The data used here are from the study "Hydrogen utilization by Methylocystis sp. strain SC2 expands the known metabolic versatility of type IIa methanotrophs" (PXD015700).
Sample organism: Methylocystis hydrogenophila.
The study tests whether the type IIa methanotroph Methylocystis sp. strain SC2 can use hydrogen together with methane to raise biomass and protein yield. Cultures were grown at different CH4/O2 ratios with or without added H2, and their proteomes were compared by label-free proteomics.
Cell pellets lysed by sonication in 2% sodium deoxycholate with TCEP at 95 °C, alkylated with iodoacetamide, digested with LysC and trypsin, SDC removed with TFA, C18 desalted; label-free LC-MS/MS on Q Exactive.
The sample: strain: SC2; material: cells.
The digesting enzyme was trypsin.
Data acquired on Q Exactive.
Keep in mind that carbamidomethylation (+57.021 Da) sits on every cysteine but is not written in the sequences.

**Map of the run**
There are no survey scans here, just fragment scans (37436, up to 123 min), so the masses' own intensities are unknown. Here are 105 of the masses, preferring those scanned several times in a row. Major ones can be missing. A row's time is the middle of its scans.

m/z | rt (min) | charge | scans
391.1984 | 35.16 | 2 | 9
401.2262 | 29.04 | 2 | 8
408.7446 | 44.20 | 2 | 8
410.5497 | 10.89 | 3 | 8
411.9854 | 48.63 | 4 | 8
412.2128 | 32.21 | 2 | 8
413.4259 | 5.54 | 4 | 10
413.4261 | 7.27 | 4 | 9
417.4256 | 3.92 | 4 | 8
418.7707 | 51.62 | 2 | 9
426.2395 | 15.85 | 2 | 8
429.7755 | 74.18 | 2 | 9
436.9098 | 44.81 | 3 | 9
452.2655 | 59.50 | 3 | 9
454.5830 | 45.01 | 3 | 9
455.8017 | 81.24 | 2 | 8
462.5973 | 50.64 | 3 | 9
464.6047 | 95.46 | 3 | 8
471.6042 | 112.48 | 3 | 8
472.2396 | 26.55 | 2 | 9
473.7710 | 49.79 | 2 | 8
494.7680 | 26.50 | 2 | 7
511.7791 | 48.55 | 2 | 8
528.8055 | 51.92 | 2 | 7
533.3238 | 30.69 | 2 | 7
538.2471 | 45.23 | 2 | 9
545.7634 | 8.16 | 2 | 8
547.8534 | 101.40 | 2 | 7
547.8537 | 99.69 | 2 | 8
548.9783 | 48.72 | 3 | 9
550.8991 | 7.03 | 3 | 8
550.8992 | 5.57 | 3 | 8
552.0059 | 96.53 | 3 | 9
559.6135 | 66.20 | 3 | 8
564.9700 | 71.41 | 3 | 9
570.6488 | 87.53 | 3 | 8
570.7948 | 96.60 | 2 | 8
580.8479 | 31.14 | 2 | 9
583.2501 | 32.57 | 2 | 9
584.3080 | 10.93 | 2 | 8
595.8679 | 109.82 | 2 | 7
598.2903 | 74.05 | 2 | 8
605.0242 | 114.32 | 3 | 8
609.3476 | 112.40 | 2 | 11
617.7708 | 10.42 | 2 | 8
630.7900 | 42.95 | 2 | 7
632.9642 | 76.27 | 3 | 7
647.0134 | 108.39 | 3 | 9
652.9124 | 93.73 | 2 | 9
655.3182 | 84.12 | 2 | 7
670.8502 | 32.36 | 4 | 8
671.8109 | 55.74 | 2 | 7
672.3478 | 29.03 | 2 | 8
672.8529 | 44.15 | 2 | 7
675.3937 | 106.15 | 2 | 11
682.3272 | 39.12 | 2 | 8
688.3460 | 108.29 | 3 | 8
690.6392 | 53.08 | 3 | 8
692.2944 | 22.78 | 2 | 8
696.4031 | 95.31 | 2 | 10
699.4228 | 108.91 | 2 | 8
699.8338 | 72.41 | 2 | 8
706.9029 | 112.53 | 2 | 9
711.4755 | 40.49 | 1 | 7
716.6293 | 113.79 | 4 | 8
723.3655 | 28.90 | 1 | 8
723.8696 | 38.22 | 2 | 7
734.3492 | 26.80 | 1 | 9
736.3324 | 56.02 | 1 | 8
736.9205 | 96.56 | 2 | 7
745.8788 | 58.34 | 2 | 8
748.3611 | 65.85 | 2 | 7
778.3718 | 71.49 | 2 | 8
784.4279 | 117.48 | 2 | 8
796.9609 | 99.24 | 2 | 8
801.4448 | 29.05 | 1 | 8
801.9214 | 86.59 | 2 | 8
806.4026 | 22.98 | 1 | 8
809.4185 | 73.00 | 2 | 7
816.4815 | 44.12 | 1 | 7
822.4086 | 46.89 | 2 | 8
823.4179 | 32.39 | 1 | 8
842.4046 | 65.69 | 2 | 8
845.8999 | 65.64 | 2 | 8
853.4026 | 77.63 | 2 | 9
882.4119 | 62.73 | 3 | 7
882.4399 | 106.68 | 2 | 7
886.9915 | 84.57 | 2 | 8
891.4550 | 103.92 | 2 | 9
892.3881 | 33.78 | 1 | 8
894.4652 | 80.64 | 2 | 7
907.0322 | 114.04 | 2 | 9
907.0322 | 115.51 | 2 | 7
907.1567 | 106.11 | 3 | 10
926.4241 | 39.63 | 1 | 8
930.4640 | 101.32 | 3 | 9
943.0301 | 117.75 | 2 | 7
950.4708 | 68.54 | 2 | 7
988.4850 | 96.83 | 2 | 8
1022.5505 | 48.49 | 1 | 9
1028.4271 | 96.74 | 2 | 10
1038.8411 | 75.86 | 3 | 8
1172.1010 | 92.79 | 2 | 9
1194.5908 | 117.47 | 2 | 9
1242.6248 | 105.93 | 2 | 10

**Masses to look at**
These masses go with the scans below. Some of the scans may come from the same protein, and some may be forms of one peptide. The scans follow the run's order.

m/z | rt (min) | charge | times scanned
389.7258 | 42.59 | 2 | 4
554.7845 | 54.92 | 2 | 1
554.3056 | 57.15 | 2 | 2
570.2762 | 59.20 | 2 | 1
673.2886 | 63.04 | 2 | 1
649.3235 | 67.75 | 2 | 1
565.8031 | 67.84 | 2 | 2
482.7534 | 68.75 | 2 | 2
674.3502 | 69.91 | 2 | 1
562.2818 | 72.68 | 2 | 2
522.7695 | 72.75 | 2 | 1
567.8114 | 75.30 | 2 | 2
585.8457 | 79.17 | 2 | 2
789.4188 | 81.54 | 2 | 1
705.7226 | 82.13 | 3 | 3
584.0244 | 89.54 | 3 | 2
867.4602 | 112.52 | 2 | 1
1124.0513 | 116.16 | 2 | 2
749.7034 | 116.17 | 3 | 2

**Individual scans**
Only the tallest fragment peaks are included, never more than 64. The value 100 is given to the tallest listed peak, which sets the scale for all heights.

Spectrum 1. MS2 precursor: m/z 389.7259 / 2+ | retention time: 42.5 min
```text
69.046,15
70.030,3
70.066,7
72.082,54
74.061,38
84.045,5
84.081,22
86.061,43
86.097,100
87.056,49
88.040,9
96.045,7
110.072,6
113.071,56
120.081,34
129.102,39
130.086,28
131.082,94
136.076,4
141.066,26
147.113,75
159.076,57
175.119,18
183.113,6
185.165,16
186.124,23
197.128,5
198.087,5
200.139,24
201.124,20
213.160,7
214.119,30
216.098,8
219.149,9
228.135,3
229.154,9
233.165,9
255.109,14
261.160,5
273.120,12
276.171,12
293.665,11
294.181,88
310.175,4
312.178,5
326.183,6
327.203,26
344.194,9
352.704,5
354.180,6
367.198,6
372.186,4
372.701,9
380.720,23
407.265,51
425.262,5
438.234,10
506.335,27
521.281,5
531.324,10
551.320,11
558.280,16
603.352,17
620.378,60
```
Identified fragments:
* 147.11 = y1 +K
* 294.18 = y2 +F
* 407.27 = y3 +L
* 506.34 = y4 +V
* 620.38 = y5 +N
* 159.08 = b2 +GT
* 273.12 = b3 +N
* 372.19 = b4 +V
* 129.10 = y1-18
* 130.09 = y1-17
* 276.17 = y2-18
* 603.35 = y5-17
* 352.70 = y6-17(2+)
* 141.07 = b2-18
* 255.11 = b3-18
* 354.18 = b4-18
* 131.08 = a2
* 344.19 = a4
* 380.72 = precursor-18(2+)
* 185.17 = int. VL-28
* 186.12 = int. NV-28
* 198.09 = int. TN-18
* 213.16 = int. VL
* 214.12 = int. NV
* 216.10 = int. TN
* 233.17 = int. LF-28
* 261.16 = int. LF
* 327.20 = int. NVL
* 72.08 = immonium V
* 74.06 = immonium T
* 84.08 = immonium K-17
* 86.10 = immonium L/I
* 87.06 = immonium N
* 120.08 = immonium F
Assignment: GTNVLFK
P(correct): 0.99
Source protein: Large ribosomal subunit protein bL35 (rpmI, A0A9W6GSS5, Methylocystis echinoides)

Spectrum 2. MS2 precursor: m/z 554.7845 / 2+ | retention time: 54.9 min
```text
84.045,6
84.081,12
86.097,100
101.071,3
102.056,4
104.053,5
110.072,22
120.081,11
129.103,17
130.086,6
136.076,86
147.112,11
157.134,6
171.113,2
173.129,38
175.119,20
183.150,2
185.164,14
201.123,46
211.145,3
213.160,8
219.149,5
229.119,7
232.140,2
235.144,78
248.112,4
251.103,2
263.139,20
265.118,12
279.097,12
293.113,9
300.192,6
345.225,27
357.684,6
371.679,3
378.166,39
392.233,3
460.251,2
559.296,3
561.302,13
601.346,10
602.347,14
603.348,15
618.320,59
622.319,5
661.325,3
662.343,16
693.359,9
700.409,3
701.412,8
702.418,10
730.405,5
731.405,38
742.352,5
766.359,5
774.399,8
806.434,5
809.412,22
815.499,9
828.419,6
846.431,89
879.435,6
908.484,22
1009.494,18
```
Identified fragments:
* 175.12 = y1 +R
* 232.14 = y2 +G
* 345.23 = y3 +L
* 460.25 = y4 +D
* 561.30 = y5 +T
* 618.32 = y6 +G
* 731.41 = y7 +L
* 846.43 = y8 +D
* 1009.49 = y9 +Y
* 263.14 = b2 +VY
* 378.17 = b3 +D
* 828.42 = y8-18
* 235.14 = a2
* 171.11 = int. LG
* 201.12 = int. DL-28
* 229.12 = int. DL
* 251.10 = int. YD-28
* 279.10 = int. YD
* 86.10 = immonium L/I
* 136.08 = immonium Y
Assignment: VYDLGTDLGR
P(correct): 0.99
Source protein: Cytochrome C (EHO51_12485, A0A3G8M9J0, Methylocystis rosea)

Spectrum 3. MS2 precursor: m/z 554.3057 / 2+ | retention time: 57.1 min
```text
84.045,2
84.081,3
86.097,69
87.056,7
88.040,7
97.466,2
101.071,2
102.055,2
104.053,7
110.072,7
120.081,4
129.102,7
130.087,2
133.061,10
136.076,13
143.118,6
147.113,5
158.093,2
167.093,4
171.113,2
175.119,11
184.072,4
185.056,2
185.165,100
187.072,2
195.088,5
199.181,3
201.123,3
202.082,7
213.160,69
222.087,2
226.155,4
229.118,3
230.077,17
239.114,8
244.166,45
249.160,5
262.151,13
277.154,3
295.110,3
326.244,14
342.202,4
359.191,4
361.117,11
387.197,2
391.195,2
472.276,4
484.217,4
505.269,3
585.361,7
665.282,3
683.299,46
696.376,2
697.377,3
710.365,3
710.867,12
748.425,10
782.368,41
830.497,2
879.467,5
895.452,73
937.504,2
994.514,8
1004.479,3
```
Identified fragments:
* 175.12 = y1 +R
* 262.15 = y2 +S
* 391.20 = y3 +E
* 683.30 = y5 +EY
* 782.37 = y6 +V
* 895.45 = y7 +L
* 994.51 = y8 +V
* 213.16 = b2 +LV
* 326.24 = b3 +L
* 158.09 = y1-17
* 665.28 = y5-18
* 185.17 = a2
* 201.12 = int. VE-28
* 229.12 = int. VE
* 342.20 = int. LVE
* 505.27 = int. LVEY
* 84.05 = immonium E-18
* 86.10 = immonium L/I
* 102.06 = immonium E
* 136.08 = immonium Y
Assignment: LVLVEYESR
P(correct): 0.99
Source protein: Phospholipid methyltransferase (EHO51_00845, A0A3G8M0E4, Methylocystis rosea)
Likely also present: NDMYIIDPK (2+, m/z 554.77): y1 147.11, b2 230.08, y2 244.17, y3 359.19, b3 361.12, y4 472.28, y5 585.36, y6 748.43, y7 879.47

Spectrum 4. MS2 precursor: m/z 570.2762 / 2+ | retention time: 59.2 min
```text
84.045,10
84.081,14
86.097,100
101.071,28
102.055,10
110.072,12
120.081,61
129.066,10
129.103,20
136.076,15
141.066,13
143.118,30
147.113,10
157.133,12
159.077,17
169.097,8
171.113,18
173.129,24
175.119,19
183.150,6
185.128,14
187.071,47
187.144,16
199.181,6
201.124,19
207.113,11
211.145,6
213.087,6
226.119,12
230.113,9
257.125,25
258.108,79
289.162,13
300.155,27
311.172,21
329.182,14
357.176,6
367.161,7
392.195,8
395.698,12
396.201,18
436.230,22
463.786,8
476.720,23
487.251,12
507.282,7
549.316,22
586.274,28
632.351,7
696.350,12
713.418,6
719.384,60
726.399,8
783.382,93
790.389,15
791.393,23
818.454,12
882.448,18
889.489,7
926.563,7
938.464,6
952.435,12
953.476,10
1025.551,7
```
Identified fragments:
* 175.12 = y1 +R
* 289.16 = y2 +N
* 436.23 = y3 +F
* 549.32 = y4 +I
* 696.35 = y5 +M[Oxidation]
* 783.38 = y6 +S
* 392.20 = y6(2+)
* 882.45 = y7 +V
* 187.07 = b2 +AD
* 258.11 = b3 +A
* 357.18 = b4 +V
* 632.35 = y5-64
* 719.38 = y6-64
* 818.45 = y7-64
* 889.49 = y8-64
* 159.08 = a2
* 230.11 = a3
* 329.18 = a4
* 143.12 = int. AV-28
* 171.11 = int. AV
* 86.10 = immonium L/I
* 120.08 = immonium F
Assignment: ADAVSM[Oxidation]IFNR
P(correct): 0.99
Source protein: Cytochrome c domain-containing protein (LMG27198_11230, A0A9W6GSN4, Methylocystis echinoides)

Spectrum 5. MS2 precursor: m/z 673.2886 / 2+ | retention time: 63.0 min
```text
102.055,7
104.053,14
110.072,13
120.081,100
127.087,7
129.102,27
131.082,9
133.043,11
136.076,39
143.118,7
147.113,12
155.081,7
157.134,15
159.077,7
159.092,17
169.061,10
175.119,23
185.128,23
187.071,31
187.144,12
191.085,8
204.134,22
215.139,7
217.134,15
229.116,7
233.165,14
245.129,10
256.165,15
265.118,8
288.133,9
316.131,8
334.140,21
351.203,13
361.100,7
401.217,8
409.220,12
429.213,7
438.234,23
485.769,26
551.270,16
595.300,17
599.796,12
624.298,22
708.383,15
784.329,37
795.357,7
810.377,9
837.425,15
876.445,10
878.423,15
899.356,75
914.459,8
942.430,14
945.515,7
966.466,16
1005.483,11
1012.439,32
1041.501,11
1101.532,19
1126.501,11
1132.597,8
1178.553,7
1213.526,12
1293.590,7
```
Identified fragments:
* 147.11 = y1 +K
* 204.13 = y2 +G
* 351.20 = y3 +F
* 438.23 = y4 +S
* 624.30 = y6 +GE
* 784.33 = y7 +C
* 899.36 = y8 +D
* 1012.44 = y9 +L
* 187.07 = b2 +EG
* 334.14 = b3 +F
* 129.10 = y1-18
* 169.06 = b2-18
* 316.13 = b3-18
* 429.21 = b4-18
* 102.06 = a1
* 159.08 = a2
* 229.12 = int. LD
* 120.08 = immonium F
* 133.04 = immonium C(cam)
Assignment: EGFLDCGESFGK
P(correct): 0.99
Source protein: Serine/threonine protein phosphatase (F7D13_03120, A0ABX6EG62, Methylocystis rosea)

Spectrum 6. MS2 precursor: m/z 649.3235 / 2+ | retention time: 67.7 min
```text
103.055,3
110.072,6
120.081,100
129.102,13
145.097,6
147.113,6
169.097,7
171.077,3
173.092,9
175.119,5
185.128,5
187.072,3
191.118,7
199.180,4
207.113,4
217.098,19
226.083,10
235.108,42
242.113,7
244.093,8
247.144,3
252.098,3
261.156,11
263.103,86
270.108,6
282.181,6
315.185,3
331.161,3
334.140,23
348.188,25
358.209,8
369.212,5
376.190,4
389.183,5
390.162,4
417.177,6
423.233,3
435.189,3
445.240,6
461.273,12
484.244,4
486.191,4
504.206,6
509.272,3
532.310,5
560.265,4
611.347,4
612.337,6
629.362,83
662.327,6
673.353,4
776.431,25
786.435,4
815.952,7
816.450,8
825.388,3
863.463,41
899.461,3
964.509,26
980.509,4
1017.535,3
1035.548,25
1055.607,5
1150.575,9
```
Identified fragments:
* 147.11 = y1 +K
* 261.16 = y2 +N
* 348.19 = y3 +S
* 461.27 = y4 +L
* 532.31 = y5 +A
* 629.36 = y6 +P
* 315.19 = y6(2+)
* 776.43 = y7 +F
* 863.46 = y8 +S
* 964.51 = y9 +T
* 1035.55 = y10 +A
* 1150.58 = y11 +D
* 263.10 = b2 +FD
* 334.14 = b3 +A
* 435.19 = b4 +T
* 129.10 = y1-18
* 331.16 = y3-17
* 611.35 = y6-18
* 612.34 = y6-17
* 423.23 = y8-18(2+)
* 1017.54 = y10-18
* 509.27 = y10-18(2+)
* 417.18 = b4-18
* 504.21 = b5-18
* 235.11 = a2
* 145.10 = int. AT-28
* 169.10 = int. PA
* 173.09 = int. AT
* 185.13 = int. AL
* 187.07 = int. DA
* 282.18 = int. PAL
* 369.21 = int. PALS
* 120.08 = immonium F
Assignment: FDATSFPALSNK
P(correct): 0.65
Other contenders: FDTASFPALSNK (prob. 0.10); something else (prob. 0.25)
These differ by one swap of neighbours.

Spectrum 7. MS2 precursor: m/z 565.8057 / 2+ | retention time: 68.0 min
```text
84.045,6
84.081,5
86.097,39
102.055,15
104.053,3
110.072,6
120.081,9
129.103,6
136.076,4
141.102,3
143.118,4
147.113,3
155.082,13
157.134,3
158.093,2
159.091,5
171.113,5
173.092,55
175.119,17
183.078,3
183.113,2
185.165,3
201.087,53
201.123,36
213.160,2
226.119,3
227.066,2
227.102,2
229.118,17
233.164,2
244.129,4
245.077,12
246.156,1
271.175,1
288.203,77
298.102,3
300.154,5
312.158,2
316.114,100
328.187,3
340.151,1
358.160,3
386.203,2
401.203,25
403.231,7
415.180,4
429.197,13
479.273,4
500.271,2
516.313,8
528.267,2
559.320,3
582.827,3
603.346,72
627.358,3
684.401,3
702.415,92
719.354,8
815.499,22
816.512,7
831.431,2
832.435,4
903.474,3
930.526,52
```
Identified fragments:
* 175.12 = y1 +R
* 288.20 = y2 +L
* 403.23 = y3 +D
* 516.31 = y4 +I
* 603.35 = y5 +S
* 702.42 = y6 +V
* 815.50 = y7 +I
* 930.53 = y8 +D
* 201.09 = b2 +AE
* 316.11 = b3 +D
* 429.20 = b4 +I
* 528.27 = b5 +V
* 158.09 = y1-17
* 271.18 = y2-17
* 386.20 = y3-17
* 684.40 = y6-18
* 183.08 = b2-18
* 298.10 = b3-18
* 173.09 = a2
* 401.20 = a4
* 500.27 = a5
* 183.11 = int. SI-18
* 185.17 = int. IV-28
* 201.12 = int. SI
* 213.16 = int. IV
* 227.07 = int. ED-18
* 245.08 = int. ED
* 328.19 = int. DIV
* 340.15 = int. EDI-18
* 358.16 = int. EDI
* 84.05 = immonium E-18
* 86.10 = immonium L/I
* 102.06 = immonium E
Assignment: AEDIVSIDLR
P(correct): 0.99
Source protein: Ribosomal silencing factor RsfS (rsfS, A0A3G8M635, Methylocystis rosea)
Likely also present: DLAICLAEAR (2+, m/z 566.29): b2 229.12, y2 246.16, b3 300.15, y5 559.32, y6 719.35, y7 832.44, y8 903.47

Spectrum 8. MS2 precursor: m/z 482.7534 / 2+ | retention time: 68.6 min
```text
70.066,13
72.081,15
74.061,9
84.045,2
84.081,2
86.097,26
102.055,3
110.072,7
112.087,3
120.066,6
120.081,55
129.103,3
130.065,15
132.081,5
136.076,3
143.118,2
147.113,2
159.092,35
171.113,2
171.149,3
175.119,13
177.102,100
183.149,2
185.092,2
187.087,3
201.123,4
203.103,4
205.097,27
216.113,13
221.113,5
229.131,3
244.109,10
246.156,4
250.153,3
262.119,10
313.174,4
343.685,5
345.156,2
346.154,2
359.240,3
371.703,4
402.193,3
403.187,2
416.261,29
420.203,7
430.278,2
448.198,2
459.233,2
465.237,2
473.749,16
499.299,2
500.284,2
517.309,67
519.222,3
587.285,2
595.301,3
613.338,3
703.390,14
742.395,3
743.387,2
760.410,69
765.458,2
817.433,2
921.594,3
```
Identified fragments:
* 175.12 = y1 +R
* 246.16 = y2 +A
* 359.24 = y3 +L
* 416.26 = y4 +G
* 517.31 = y5 +T
* 703.39 = y6 +W
* 760.41 = y7 +G
* 205.10 = b2 +GF
* 262.12 = b3 +G
* 448.20 = b4 +W
* 229.13 = y2-17
* 499.30 = y5-18
* 500.28 = y5-17
* 250.15 = y5-18(2+)
* 343.69 = y6-17(2+)
* 742.40 = y7-18
* 743.39 = y7-17
* 371.70 = y7-18(2+)
* 187.09 = b2-18
* 244.11 = b3-18
* 177.10 = a2
* 420.20 = a4
* 473.75 = precursor-18(2+)
* 143.12 = int. GL-28
* 171.11 = int. GL
* 345.16 = int. GWT
* 74.06 = immonium T
* 86.10 = immonium L/I
* 112.09 = immonium R-17
* 120.08 = immonium F
* 159.09 = immonium W
Assignment: GFGWTGLAR
P(correct): 0.99
Source protein: Cytochrome C (EHO51_12485, A0A3G8M9J0, Methylocystis rosea)

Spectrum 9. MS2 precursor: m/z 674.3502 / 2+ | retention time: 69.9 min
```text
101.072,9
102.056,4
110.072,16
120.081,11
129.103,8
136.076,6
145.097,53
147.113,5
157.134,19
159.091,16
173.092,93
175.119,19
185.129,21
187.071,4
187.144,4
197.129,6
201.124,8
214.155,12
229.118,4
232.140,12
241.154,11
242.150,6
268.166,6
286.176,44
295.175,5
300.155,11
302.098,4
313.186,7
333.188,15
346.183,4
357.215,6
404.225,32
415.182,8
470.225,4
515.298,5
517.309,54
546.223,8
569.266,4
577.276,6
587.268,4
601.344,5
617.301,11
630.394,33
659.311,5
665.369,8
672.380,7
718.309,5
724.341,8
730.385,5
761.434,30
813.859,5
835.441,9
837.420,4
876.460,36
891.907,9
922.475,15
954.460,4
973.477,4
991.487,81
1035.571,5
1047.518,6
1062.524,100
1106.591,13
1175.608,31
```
Identified fragments:
* 175.12 = y1 +R
* 232.14 = y2 +G
* 333.19 = y3 +T
* 404.23 = y4 +A
* 517.31 = y5 +I
* 630.39 = y6 +I
* 761.43 = y7 +M
* 876.46 = y8 +D
* 991.49 = y9 +D
* 1062.52 = y10 +A
* 1175.61 = y11 +L
* 173.09 = b2 +TA
* 286.18 = b3 +L
* 357.22 = b4 +A
* 587.27 = b6 +DD
* 718.31 = b7 +M
* 973.48 = y9-18
* 268.17 = b3-18
* 145.10 = a2
* 157.13 = int. AL-28
* 185.13 = int. AL
* 187.07 = int. AD
* 300.16 = int. LAD
* 302.10 = int. ADD
* 415.18 = int. LADD
Assignment: TALADDMIIATGR
P(correct): 0.99
Source protein: Ribosomal silencing factor RsfS (rsfS, A0A3G8M635, Methylocystis rosea)

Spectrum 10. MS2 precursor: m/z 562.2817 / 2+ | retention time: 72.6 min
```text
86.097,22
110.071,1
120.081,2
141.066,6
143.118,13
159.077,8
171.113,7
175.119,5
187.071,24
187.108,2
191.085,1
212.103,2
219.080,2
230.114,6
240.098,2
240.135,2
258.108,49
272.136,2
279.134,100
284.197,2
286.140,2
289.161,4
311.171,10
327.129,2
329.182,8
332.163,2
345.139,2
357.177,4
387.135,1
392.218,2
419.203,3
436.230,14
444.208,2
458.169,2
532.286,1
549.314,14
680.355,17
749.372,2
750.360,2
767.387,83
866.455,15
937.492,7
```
Compared with scan 4, the neutral mass is about 15.99 Da lighter. The peaks in common include that scan's b2, b3, b4, y1, y2, y3 and y4. Shifted by that mass: scan 4's y5 to 680.36, y6 to 767.39, y7 to 866.46.
Identified fragments:
* 175.12 = y1 +R
* 289.16 = y2 +N
* 436.23 = y3 +F
* 549.31 = y4 +I
* 680.36 = y5 +M
* 767.39 = y6 +S
* 866.46 = y7 +V
* 937.49 = y8 +A
* 187.07 = b2 +AD
* 258.11 = b3 +A
* 357.18 = b4 +V
* 444.21 = b5 +S
* 272.14 = y2-17
* 419.20 = y3-17
* 532.29 = y4-17
* 749.37 = y6-18
* 750.36 = y6-17
* 240.10 = b3-18
* 159.08 = a2
* 230.11 = a3
* 329.18 = a4
* 143.12 = int. AV-28
* 171.11 = int. AV
* 187.11 = int. VS
* 191.09 = int. SM-28
* 219.08 = int. SM
* 286.14 = int. DAV
* 332.16 = int. SMI
* 86.10 = immonium L/I
* 120.08 = immonium F
Assignment: ADAVSMIFNR
P(correct): 0.99
Source protein: Cytochrome c domain-containing protein (LMG27198_11230, A0A9W6GSN4, Methylocystis echinoides)

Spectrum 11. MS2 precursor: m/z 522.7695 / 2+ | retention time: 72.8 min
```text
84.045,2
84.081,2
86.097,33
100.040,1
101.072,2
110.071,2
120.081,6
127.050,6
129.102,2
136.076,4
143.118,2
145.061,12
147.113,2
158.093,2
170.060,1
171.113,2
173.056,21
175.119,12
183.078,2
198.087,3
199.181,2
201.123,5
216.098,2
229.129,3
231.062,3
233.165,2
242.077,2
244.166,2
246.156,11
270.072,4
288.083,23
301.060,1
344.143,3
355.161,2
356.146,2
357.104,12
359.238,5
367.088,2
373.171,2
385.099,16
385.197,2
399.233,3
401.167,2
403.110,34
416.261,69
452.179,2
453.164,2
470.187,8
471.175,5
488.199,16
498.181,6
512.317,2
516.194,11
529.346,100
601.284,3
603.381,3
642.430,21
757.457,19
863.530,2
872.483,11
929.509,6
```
Identified fragments:
* 175.12 = y1 +R
* 246.16 = y2 +A
* 359.24 = y3 +L
* 416.26 = y4 +G
* 529.35 = y5 +L
* 642.43 = y6 +I
* 757.46 = y7 +D
* 872.48 = y8 +D
* 929.51 = y9 +G
* 173.06 = b2 +N[Deamidated]G
* 288.08 = b3 +D
* 403.11 = b4 +D
* 516.19 = b5 +I
* 158.09 = y1-17
* 229.13 = y2-17
* 399.23 = y4-17
* 512.32 = y5-17
* 270.07 = b3-18
* 385.10 = b4-18
* 498.18 = b5-18
* 145.06 = a2
* 488.20 = a5
* 143.12 = int. LG-28
* 171.11 = int. LG
* 231.06 = int. DD
* 344.14 = int. DDI
* 401.17 = int. GDDI
* 86.10 = immonium L/I
Assignment: N[Deamidated]GDDILGLAR
P(correct): 0.99
Source protein: Cytochrome c domain-containing protein (LMG27198_11230, A0A9W6GSN4, Methylocystis echinoides)

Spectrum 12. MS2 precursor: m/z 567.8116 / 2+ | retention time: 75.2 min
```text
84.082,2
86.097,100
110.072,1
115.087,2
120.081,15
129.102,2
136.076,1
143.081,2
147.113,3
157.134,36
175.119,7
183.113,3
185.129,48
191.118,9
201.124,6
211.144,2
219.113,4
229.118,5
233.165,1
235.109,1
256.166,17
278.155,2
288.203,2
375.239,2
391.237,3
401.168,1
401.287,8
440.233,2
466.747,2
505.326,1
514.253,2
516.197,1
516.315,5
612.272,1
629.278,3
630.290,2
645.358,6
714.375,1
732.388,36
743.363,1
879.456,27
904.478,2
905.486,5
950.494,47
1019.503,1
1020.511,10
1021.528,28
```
Identified fragments:
* 175.12 = y1 +R
* 288.20 = y2 +L
* 401.29 = y3 +L
* 516.32 = y4 +D
* 645.36 = y5 +E
* 732.39 = y6 +S
* 879.46 = y7 +F
* 440.23 = y7(2+)
* 950.49 = y8 +A
* 1021.53 = y9 +A
* 185.13 = b2 +IA
* 256.17 = b3 +A
* 714.38 = y6-18
* 466.75 = y8-18(2+)
* 157.13 = a2
* 115.09 = int. AA-28
* 143.08 = int. AA
* 191.12 = int. AF-28
* 219.11 = int. AF
* 235.11 = int. FS
* 86.10 = immonium L/I
* 120.08 = immonium F
Assignment: IAAFSEDLLR
P(correct): 0.99
Source protein: Cytochrome C (EHO51_12485, A0A3G8M9J0, Methylocystis rosea)
Likely also present: IDGDDLLIMK (2+, m/z 566.80): y1 147.11, b2 229.12, y2 278.16, y3 391.24, b4 401.17, b5 516.20, b6 629.28, y8 904.48, y9 1019.50

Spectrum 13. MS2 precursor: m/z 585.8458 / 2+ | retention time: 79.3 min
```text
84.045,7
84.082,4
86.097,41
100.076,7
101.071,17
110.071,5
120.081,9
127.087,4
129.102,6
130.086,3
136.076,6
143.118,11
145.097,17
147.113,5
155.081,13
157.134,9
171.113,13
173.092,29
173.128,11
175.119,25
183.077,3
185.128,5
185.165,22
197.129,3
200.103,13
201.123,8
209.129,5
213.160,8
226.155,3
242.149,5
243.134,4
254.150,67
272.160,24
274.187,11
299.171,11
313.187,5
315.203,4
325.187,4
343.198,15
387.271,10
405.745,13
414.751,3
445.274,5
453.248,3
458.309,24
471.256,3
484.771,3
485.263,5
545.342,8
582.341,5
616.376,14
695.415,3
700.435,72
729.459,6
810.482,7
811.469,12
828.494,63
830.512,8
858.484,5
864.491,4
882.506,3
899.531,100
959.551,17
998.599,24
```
Identified fragments: none
Assignment: no reliable match

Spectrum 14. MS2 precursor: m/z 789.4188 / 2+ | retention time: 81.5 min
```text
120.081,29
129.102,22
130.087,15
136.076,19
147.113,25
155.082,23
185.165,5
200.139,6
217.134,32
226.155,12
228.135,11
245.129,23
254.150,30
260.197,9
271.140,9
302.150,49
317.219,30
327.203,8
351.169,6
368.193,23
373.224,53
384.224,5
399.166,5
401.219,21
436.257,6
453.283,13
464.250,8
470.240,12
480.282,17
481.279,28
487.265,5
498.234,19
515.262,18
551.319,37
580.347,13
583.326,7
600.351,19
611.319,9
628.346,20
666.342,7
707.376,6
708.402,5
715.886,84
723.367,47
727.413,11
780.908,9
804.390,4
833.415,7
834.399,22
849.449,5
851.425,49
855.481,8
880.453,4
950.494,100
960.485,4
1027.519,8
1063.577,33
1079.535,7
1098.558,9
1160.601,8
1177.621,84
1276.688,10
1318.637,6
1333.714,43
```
Identified fragments:
* 147.11 = y1 +K
* 260.20 = y2 +L
* 317.22 = y3 +G
* 480.28 = y4 +Y
* 551.32 = y5 +A
* 666.34 = y6 +D
* 723.37 = y7 +G
* 851.43 = y8 +Q
* 950.49 = y9 +V
* 1063.58 = y10 +I
* 1177.62 = y11 +N
* 1276.69 = y12 +V
* 1333.71 = y13 +G
* 715.89 = y14(2+) +P
* 245.13 = b2 +FP
* 302.15 = b3 +G
* 401.22 = b4 +V
* 515.26 = b5 +N
* 628.35 = b6 +I
* 727.41 = b7 +V
* 855.48 = b8 +Q
* 1027.52 = b10 +GD
* 1098.56 = b11 +A
* 1318.64 = b13 +YG
* 129.10 = y1-18
* 130.09 = y1-17
* 833.42 = y8-18
* 834.40 = y8-17
* 1160.60 = y11-17
* 707.38 = y14-17(2+)
* 498.23 = b5-17
* 611.32 = b6-17
* 217.13 = a2
* 373.22 = a4
* 487.27 = a5
* 600.35 = a6
* 780.91 = precursor-17(2+)
* 155.08 = int. PG
* 200.14 = int. NI-28
* 228.14 = int. NI
* 254.15 = int. PGV
* 271.14 = int. GVN
* 327.20 = int. VNI
* 368.19 = int. PGVN
* 384.22 = int. GVNI
* 481.28 = int. PGVNI
* 580.35 = int. PGVNIV
* 120.08 = immonium F
* 136.08 = immonium Y
Assignment: FPGVNIVQGDAYGLK
P(correct): 0.99
Source protein: Phospholipid methyltransferase (EHO51_00845, A0A3G8M0E4, Methylocystis rosea)

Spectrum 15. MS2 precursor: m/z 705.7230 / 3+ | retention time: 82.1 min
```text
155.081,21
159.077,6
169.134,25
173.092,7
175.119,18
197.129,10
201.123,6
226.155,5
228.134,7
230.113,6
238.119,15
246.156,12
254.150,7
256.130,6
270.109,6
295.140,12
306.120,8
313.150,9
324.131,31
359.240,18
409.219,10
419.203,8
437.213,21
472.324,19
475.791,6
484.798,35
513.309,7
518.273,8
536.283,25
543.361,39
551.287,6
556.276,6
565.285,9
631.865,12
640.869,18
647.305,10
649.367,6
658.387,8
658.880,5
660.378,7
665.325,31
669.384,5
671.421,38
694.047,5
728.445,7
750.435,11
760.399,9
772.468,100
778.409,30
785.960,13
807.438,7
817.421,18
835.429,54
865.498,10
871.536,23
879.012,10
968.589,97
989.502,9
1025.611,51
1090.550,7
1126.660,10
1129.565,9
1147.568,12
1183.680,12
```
Identified fragments:
* 175.12 = y1 +R
* 246.16 = y2 +A
* 359.24 = y3 +L
* 472.32 = y4 +L
* 543.36 = y5 +A
* 671.42 = y6 +Q
* 772.47 = y7 +T
* 871.54 = y8 +V
* 968.59 = y9 +P
* 484.80 = y9(2+)
* 1025.61 = y10 +G
* 513.31 = y10(2+)
* 1126.66 = y11 +T
* 1183.68 = y12 +G
* 640.87 = y13(2+) +P
* 669.38 = y14(2+) +G
* 324.13 = b3 +EGH
* 437.21 = b4 +I
* 536.28 = b5 +V
* 665.33 = b6 +E
* 778.41 = b7 +L
* 835.43 = b8 +G
* 989.50 = b10 +PG
* 1090.55 = b11 +T
* 1147.57 = b12 +G
* 475.79 = y9-18(2+)
* 631.87 = y13-18(2+)
* 660.38 = y14-18(2+)
* 306.12 = b3-18
* 419.20 = b4-18
* 518.27 = b5-18
* 760.40 = b7-18
* 817.42 = b8-18
* 1129.57 = b12-18
* 565.29 = b12-18(2+)
* 159.08 = a2
* 409.22 = a4
* 807.44 = a8
* 155.08 = int. GP
* 169.13 = int. PV-28
* 197.13 = int. PV
* 201.12 = int. VT
* 230.11 = int. TQ
* 238.12 = int. PGT-18
* 254.15 = int. GPV
* 256.13 = int. PGT
* 313.15 = int. GPGT
Assignment: EGHIVELGPGTGPVTQALLAR
P(correct): 0.99
Source protein: Phospholipid methyltransferase (EHO51_00845, A0A3G8M0E4, Methylocystis rosea)

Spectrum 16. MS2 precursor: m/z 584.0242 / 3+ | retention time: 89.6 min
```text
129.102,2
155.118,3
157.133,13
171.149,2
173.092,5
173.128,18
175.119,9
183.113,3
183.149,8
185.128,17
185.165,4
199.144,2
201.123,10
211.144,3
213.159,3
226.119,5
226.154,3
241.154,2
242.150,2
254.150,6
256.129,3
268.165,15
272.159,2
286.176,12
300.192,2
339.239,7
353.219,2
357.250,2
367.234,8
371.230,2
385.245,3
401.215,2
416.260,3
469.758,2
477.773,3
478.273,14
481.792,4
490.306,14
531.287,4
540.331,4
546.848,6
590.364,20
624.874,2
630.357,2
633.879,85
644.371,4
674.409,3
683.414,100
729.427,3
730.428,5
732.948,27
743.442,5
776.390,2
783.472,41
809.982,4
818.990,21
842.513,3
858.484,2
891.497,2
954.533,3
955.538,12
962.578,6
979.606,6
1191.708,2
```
Identified fragments:
* 175.12 = y1 +R
* 401.22 = y3 +PE
* 979.61 = y8
* 490.31 = y8(2+)
* 546.85 = y9(2+) +L
* 590.36 = y10(2+) +S
* 633.88 = y11(2+) +S
* 683.41 = y12(2+) +V
* 732.95 = y13(2+) +V
* 783.47 = y14(2+) +T
* 818.99 = y15(2+) +A
* 185.13 = b2 +IA
* 286.18 = b3 +T
* 385.25 = b4 +V
* 962.58 = y8-17
* 481.79 = y8-17(2+)
* 624.87 = y11-18(2+)
* 674.41 = y12-18(2+)
* 809.98 = y15-18(2+)
* 268.17 = b3-18
* 367.23 = b4-18
* 157.13 = a2
* 357.25 = a4
* 171.15 = int. VV-28
* 173.09 = int. AT
* 173.13 = int. TV-28
* 183.11 = int. TV-18
* 183.15 = int. LP-28
* 185.17 = int. LV-28
* 199.14 = int. VV
* 201.12 = int. TV
* 211.14 = int. LP
* 213.16 = int. LV
* 254.15 = int. ATV-18
* 272.16 = int. ATV
* 300.19 = int. TVV
* 371.23 = int. ATVV
Assignment: IATVVSSLPLLVRPER
P(correct): 0.99
Source protein: Phospholipid methyltransferase (EHO51_00845, A0A3G8M0E4, Methylocystis rosea)

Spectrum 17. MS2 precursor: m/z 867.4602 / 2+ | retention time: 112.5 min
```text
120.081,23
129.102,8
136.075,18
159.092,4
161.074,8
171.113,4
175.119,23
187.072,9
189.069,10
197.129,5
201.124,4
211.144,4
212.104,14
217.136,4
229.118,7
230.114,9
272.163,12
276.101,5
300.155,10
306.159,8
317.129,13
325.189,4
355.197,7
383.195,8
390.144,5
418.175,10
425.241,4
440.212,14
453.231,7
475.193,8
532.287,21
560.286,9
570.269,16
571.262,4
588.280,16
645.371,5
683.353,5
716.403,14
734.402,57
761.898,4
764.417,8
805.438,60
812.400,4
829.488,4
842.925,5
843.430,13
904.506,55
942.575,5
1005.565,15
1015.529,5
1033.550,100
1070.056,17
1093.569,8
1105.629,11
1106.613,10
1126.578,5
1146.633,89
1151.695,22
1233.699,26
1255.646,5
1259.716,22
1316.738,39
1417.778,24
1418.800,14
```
Identified fragments:
* 175.12 = y1 +R
* 306.16 = y2 +M
* 453.23 = y3 +F
* 734.40 = y6 +PLA
* 805.44 = y7 +A
* 904.51 = y8 +V
* 1033.55 = y9 +E
* 1146.63 = y10 +I
* 1259.72 = y11 +L
* 1316.74 = y12 +G
* 1417.78 = y13 +T
* 189.07 = b2 +GM
* 317.13 = b3 +Q
* 418.18 = b4 +T
* 475.19 = b5 +G
* 588.28 = b6 +L
* 1015.53 = y9-18
* 764.42 = y14-18(2+)
* 570.27 = b6-18
* 683.35 = b7-18
* 812.40 = b8-18
* 161.07 = a2
* 560.29 = a6
* 171.11 = int. GL
* 201.12 = int. EV-28
* 211.14 = int. PL
* 212.10 = int. QT-18
* 229.12 = int. EV
* 230.11 = int. QT
* 272.16 = int. TGL
* 300.16 = int. EVA
* 120.08 = immonium F
Assignment: GMQTGLIEVAPLAFMR
P(correct): 0.99
Source protein: PhoH-like protein (EHO51_04685, A0A3G8M454, Methylocystis rosea)

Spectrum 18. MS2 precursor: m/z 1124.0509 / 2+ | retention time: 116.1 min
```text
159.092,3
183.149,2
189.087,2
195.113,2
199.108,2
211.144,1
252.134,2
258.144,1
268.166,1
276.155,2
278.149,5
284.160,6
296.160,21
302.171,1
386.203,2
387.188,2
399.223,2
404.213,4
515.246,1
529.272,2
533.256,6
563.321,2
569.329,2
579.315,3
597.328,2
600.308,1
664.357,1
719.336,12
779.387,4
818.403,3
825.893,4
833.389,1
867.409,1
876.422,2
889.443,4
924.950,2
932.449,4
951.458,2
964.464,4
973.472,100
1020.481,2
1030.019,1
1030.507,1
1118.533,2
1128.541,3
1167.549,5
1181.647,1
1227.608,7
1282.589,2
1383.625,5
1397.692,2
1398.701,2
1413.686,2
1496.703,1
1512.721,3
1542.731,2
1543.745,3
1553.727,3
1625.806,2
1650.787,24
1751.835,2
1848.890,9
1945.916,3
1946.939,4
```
Identified fragments:
* 276.16 = y2 +EK
* 404.21 = y3 +Q
* 533.26 = y4 +E
* 719.34 = y5 +W
* 818.40 = y6 +V
* 889.44 = y7 +A
* 1020.48 = y8 +M
* 1167.55 = y9 +F
* 1282.59 = y10 +D
* 1383.63 = y11 +T
* 1496.70 = y12 +I
* 1553.73 = y13 +G
* 1650.79 = y14 +P
* 825.89 = y14(2+)
* 1751.84 = y15 +T
* 876.42 = y15(2+)
* 1848.89 = y16 +P
* 924.95 = y16(2+)
* 1945.92 = y17 +P
* 973.47 = y17(2+)
* 1030.02 = y18(2+) +L
* 189.09 = b2 +TS
* 302.17 = b3 +L
* 399.22 = b4 +P
* 597.33 = b6 +PT
* 258.14 = y2-18
* 386.20 = y3-18
* 387.19 = y3-17
* 515.25 = y4-18
* 867.41 = y15-18(2+)
* 964.46 = y17-18(2+)
* 284.16 = b3-18
* 579.32 = b6-18
* 569.33 = a6
* 183.15 = int. LP-28
* 195.11 = int. PP
* 199.11 = int. PT
* 211.14 = int. LP
* 268.17 = int. PGI
* 278.15 = int. PPT-18
* 296.16 = int. PPT
* 563.32 = int. PPTPGI
* 159.09 = immonium W
Assignment: TSLPPTPGITDFMAVWEQEK
P(correct): 0.99
Source protein: Cytochrome C (EHO51_12485, A0A3G8M9J0, Methylocystis rosea)

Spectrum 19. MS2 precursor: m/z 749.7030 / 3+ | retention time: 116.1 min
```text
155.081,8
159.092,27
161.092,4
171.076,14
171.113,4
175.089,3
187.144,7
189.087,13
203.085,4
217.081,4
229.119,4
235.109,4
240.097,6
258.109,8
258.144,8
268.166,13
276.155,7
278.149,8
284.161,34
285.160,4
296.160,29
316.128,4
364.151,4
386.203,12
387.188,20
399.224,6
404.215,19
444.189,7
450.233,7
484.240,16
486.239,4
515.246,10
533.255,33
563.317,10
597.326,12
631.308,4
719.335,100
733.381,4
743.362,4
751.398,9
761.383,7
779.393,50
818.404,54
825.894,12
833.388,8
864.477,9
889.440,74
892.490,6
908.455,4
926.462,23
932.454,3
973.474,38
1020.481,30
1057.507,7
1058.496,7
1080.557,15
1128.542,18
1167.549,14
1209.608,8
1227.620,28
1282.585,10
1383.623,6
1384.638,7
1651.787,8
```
The same neutral mass as scan 18, at another charge and at about the same time. Recurring here: scan 18's y6, y7, y8, y9, y10, y11, y14(2+) and y17(2+).
Identified fragments:
* 276.16 = y2 +EK
* 404.22 = y3 +Q
* 533.26 = y4 +E
* 719.34 = y5 +W
* 818.40 = y6 +V
* 889.44 = y7 +A
* 1020.48 = y8 +M
* 1167.55 = y9 +F
* 1282.59 = y10 +D
* 1383.62 = y11 +T
* 825.89 = y14(2+) +PGI
* 973.47 = y17(2+) +PPT
* 189.09 = b2 +TS
* 399.22 = b4 +LP
* 597.33 = b6 +PT
* 751.40 = b8 +PG
* 864.48 = b9 +I
* 1080.56 = b11 +TD
* 1227.62 = b12 +F
* 258.14 = y2-18
* 386.20 = y3-18
* 387.19 = y3-17
* 515.25 = y4-18
* 171.08 = b2-18
* 284.16 = b3-18
* 733.38 = b8-18
* 1209.61 = b12-18
* 161.09 = a2
* 155.08 = int. PG
* 171.11 = int. GI
* 175.09 = int. MA-28
* 203.09 = int. MA
* 217.08 = int. TD
* 240.10 = int. EQ-18
* 258.11 = int. EQ
* 268.17 = int. PGI
* 278.15 = int. PPT-18
* 296.16 = int. PPT
* 316.13 = int. WE
* 364.15 = int. TDF
* 444.19 = int. WEQ
* 450.23 = int. PPTPG
* 484.24 = int. PGITD
* 563.32 = int. PPTPGI
* 631.31 = int. PGITDF
* 159.09 = immonium W
Assignment: TSLPPTPGITDFMAVWEQEK
P(correct): 0.99
Source protein: Cytochrome C (EHO51_12485, A0A3G8M9J0, Methylocystis rosea)

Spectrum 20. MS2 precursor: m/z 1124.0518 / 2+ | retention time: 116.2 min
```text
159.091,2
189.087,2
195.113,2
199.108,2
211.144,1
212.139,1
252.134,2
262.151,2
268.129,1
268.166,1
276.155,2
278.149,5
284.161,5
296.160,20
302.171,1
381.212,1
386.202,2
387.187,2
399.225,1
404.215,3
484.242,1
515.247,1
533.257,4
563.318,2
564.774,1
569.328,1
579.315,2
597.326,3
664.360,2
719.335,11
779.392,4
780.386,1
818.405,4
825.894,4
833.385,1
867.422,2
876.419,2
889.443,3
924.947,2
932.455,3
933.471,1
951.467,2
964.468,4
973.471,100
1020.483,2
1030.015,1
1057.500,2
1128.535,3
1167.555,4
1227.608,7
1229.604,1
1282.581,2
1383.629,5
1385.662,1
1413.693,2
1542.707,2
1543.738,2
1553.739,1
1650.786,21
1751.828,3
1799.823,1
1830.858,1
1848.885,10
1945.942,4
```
The same precursor as scan 18 and at about the same time. The peaks in common include scan 18's y14(2+), y15, y15(2+), y16, y16(2+), y17, y17(2+) and y18(2+).
Identified fragments:
* 276.16 = y2 +EK
* 404.22 = y3 +Q
* 533.26 = y4 +E
* 719.34 = y5 +W
* 818.41 = y6 +V
* 889.44 = y7 +A
* 1020.48 = y8 +M
* 1167.56 = y9 +F
* 1282.58 = y10 +D
* 1383.63 = y11 +T
* 1553.74 = y13 +GI
* 1650.79 = y14 +P
* 825.89 = y14(2+)
* 1751.83 = y15 +T
* 876.42 = y15(2+)
* 1848.89 = y16 +P
* 924.95 = y16(2+)
* 1945.94 = y17 +P
* 973.47 = y17(2+)
* 1030.02 = y18(2+) +L
* 189.09 = b2 +TS
* 302.17 = b3 +L
* 399.23 = b4 +P
* 597.33 = b6 +PT
* 386.20 = y3-18
* 387.19 = y3-17
* 515.25 = y4-18
* 867.42 = y15-18(2+)
* 1830.86 = y16-18
* 964.47 = y17-18(2+)
* 284.16 = b3-18
* 381.21 = b4-18
* 579.32 = b6-18
* 569.33 = a6
* 195.11 = int. PP
* 199.11 = int. PT
* 211.14 = int. LP
* 268.17 = int. PGI
* 278.15 = int. PPT-18
* 296.16 = int. PPT
* 484.24 = int. PGITD
* 563.32 = int. PPTPGI
* 159.09 = immonium W
Assignment: TSLPPTPGITDFMAVWEQEK
P(correct): 0.99
Source protein: Cytochrome C (EHO51_12485, A0A3G8M9J0, Methylocystis rosea)

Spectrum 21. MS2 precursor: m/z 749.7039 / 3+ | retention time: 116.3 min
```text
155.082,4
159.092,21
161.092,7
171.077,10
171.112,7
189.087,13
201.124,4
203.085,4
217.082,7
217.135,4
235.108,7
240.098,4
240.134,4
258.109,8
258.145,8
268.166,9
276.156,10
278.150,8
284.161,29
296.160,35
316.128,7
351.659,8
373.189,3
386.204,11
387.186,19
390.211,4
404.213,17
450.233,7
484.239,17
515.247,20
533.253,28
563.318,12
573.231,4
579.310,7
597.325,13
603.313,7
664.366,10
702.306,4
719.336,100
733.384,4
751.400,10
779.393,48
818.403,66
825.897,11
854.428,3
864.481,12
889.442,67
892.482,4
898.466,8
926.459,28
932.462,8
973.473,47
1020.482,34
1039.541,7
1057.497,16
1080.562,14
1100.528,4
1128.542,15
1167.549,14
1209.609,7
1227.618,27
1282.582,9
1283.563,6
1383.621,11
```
Same neutral mass as scan 20, at another charge and at about the same time. Recurring here: scan 20's y6, y7, y8, y9, y10, y11, y14(2+) and y17(2+).
Identified fragments:
* 276.16 = y2 +EK
* 404.21 = y3 +Q
* 533.25 = y4 +E
* 719.34 = y5 +W
* 818.40 = y6 +V
* 889.44 = y7 +A
* 1020.48 = y8 +M
* 1167.55 = y9 +F
* 1282.58 = y10 +D
* 1383.62 = y11 +T
* 825.90 = y14(2+) +PGI
* 973.47 = y17(2+) +PPT
* 189.09 = b2 +TS
* 597.33 = b6
* 751.40 = b8 +PG
* 864.48 = b9 +I
* 1080.56 = b11 +TD
* 1227.62 = b12 +F
* 258.15 = y2-18
* 386.20 = y3-18
* 387.19 = y3-17
* 515.25 = y4-18
* 702.31 = y5-17
* 351.66 = y5-17(2+)
* 171.08 = b2-18
* 284.16 = b3-18
* 579.31 = b6-18
* 733.38 = b8-18
* 1209.61 = b12-18
* 161.09 = a2
* 155.08 = int. PG
* 171.11 = int. GI
* 201.12 = int. SL
* 203.09 = int. MA
* 217.08 = int. TD
* 240.10 = int. EQ-18
* 258.11 = int. EQ
* 268.17 = int. PGI
* 278.15 = int. PPT-18
* 296.16 = int. PPT
* 316.13 = int. WE
* 450.23 = int. PPTPG
* 484.24 = int. PGITD
* 563.32 = int. PPTPGI
* 573.23 = int. WEQE
* 159.09 = immonium W
Assignment: TSLPPTPGITDFMAVWEQEK
P(correct): 0.99
Source protein: Cytochrome C (EHO51_12485, A0A3G8M9J0, Methylocystis rosea)

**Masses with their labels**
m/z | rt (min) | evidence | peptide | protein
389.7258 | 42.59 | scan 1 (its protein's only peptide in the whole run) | GTNVLFK | rpmI (rests on one peptide)
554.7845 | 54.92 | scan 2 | VYDLGTDLGR | Cytochrome C (A0A3G8M9J0)
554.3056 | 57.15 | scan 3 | LVLVEYESR | Phospholipid methyltransferase (A0A3G8M0E4)
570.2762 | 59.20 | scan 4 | ADAVSM[Oxidation]IFNR | Cytochrome c domain-containing protein (A0A9W6GSN4)
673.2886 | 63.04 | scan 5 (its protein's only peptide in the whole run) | EGFLDCGESFGK | Serine/threonine protein phosphatase (A0ABX6EG62) (rests on one peptide)
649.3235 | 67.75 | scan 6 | FDATSFPALSNK (uncertain) | -
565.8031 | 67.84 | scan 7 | AEDIVSIDLR | rsfS
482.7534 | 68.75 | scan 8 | GFGWTGLAR | Cytochrome C (A0A3G8M9J0)
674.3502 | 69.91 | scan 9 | TALADDMIIATGR | rsfS
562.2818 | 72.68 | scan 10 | ADAVSMIFNR | Cytochrome c domain-containing protein (A0A9W6GSN4)
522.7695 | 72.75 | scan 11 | N[Deamidated]GDDILGLAR | Cytochrome c domain-containing protein (A0A9W6GSN4)
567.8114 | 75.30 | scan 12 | IAAFSEDLLR | Cytochrome C (A0A3G8M9J0)
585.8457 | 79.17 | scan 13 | unknown | -
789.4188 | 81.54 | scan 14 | FPGVNIVQGDAYGLK | Phospholipid methyltransferase (A0A3G8M0E4)
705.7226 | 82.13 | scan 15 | EGHIVELGPGTGPVTQALLAR | Phospholipid methyltransferase (A0A3G8M0E4)
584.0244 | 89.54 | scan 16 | IATVVSSLPLLVRPER | Phospholipid methyltransferase (A0A3G8M0E4)
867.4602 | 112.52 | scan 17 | GMQTGLIEVAPLAFMR | PhoH-like protein (A0A3G8M454)
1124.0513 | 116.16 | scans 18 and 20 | TSLPPTPGITDFMAVWEQEK | Cytochrome C (A0A3G8M9J0)
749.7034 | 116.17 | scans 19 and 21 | TSLPPTPGITDFMAVWEQEK | Cytochrome C (A0A3G8M9J0)

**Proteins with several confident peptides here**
- Scans 2, 8, 12, 18, 19, 20 and 21: 4 peptides of Cytochrome C (EHO51_12485, A0A3G8M9J0, Methylocystis rosea). These scans cover residues 121-129, 311-330, 377-386 and 424-433 of its 606 residues.
- Scans 3, 14, 15 and 16: 4 peptides of Phospholipid methyltransferase (EHO51_00845, A0A3G8M0E4, Methylocystis rosea). These scans cover residues 50-70, 77-85, 94-108 and 119-134 of its 210 residues.
- Scans 4, 10 and 11: 2 peptides of Cytochrome c domain-containing protein (LMG27198_11230, A0A9W6GSN4, Methylocystis echinoides). These scans cover residues 201-210 and 257-266 of its 577 residues.
- Scans 7 and 9: 2 peptides of Ribosomal silencing factor RsfS (rsfS, A0A3G8M635, Methylocystis rosea). These scans cover residues 46-55 and 58-70 of its 142 residues.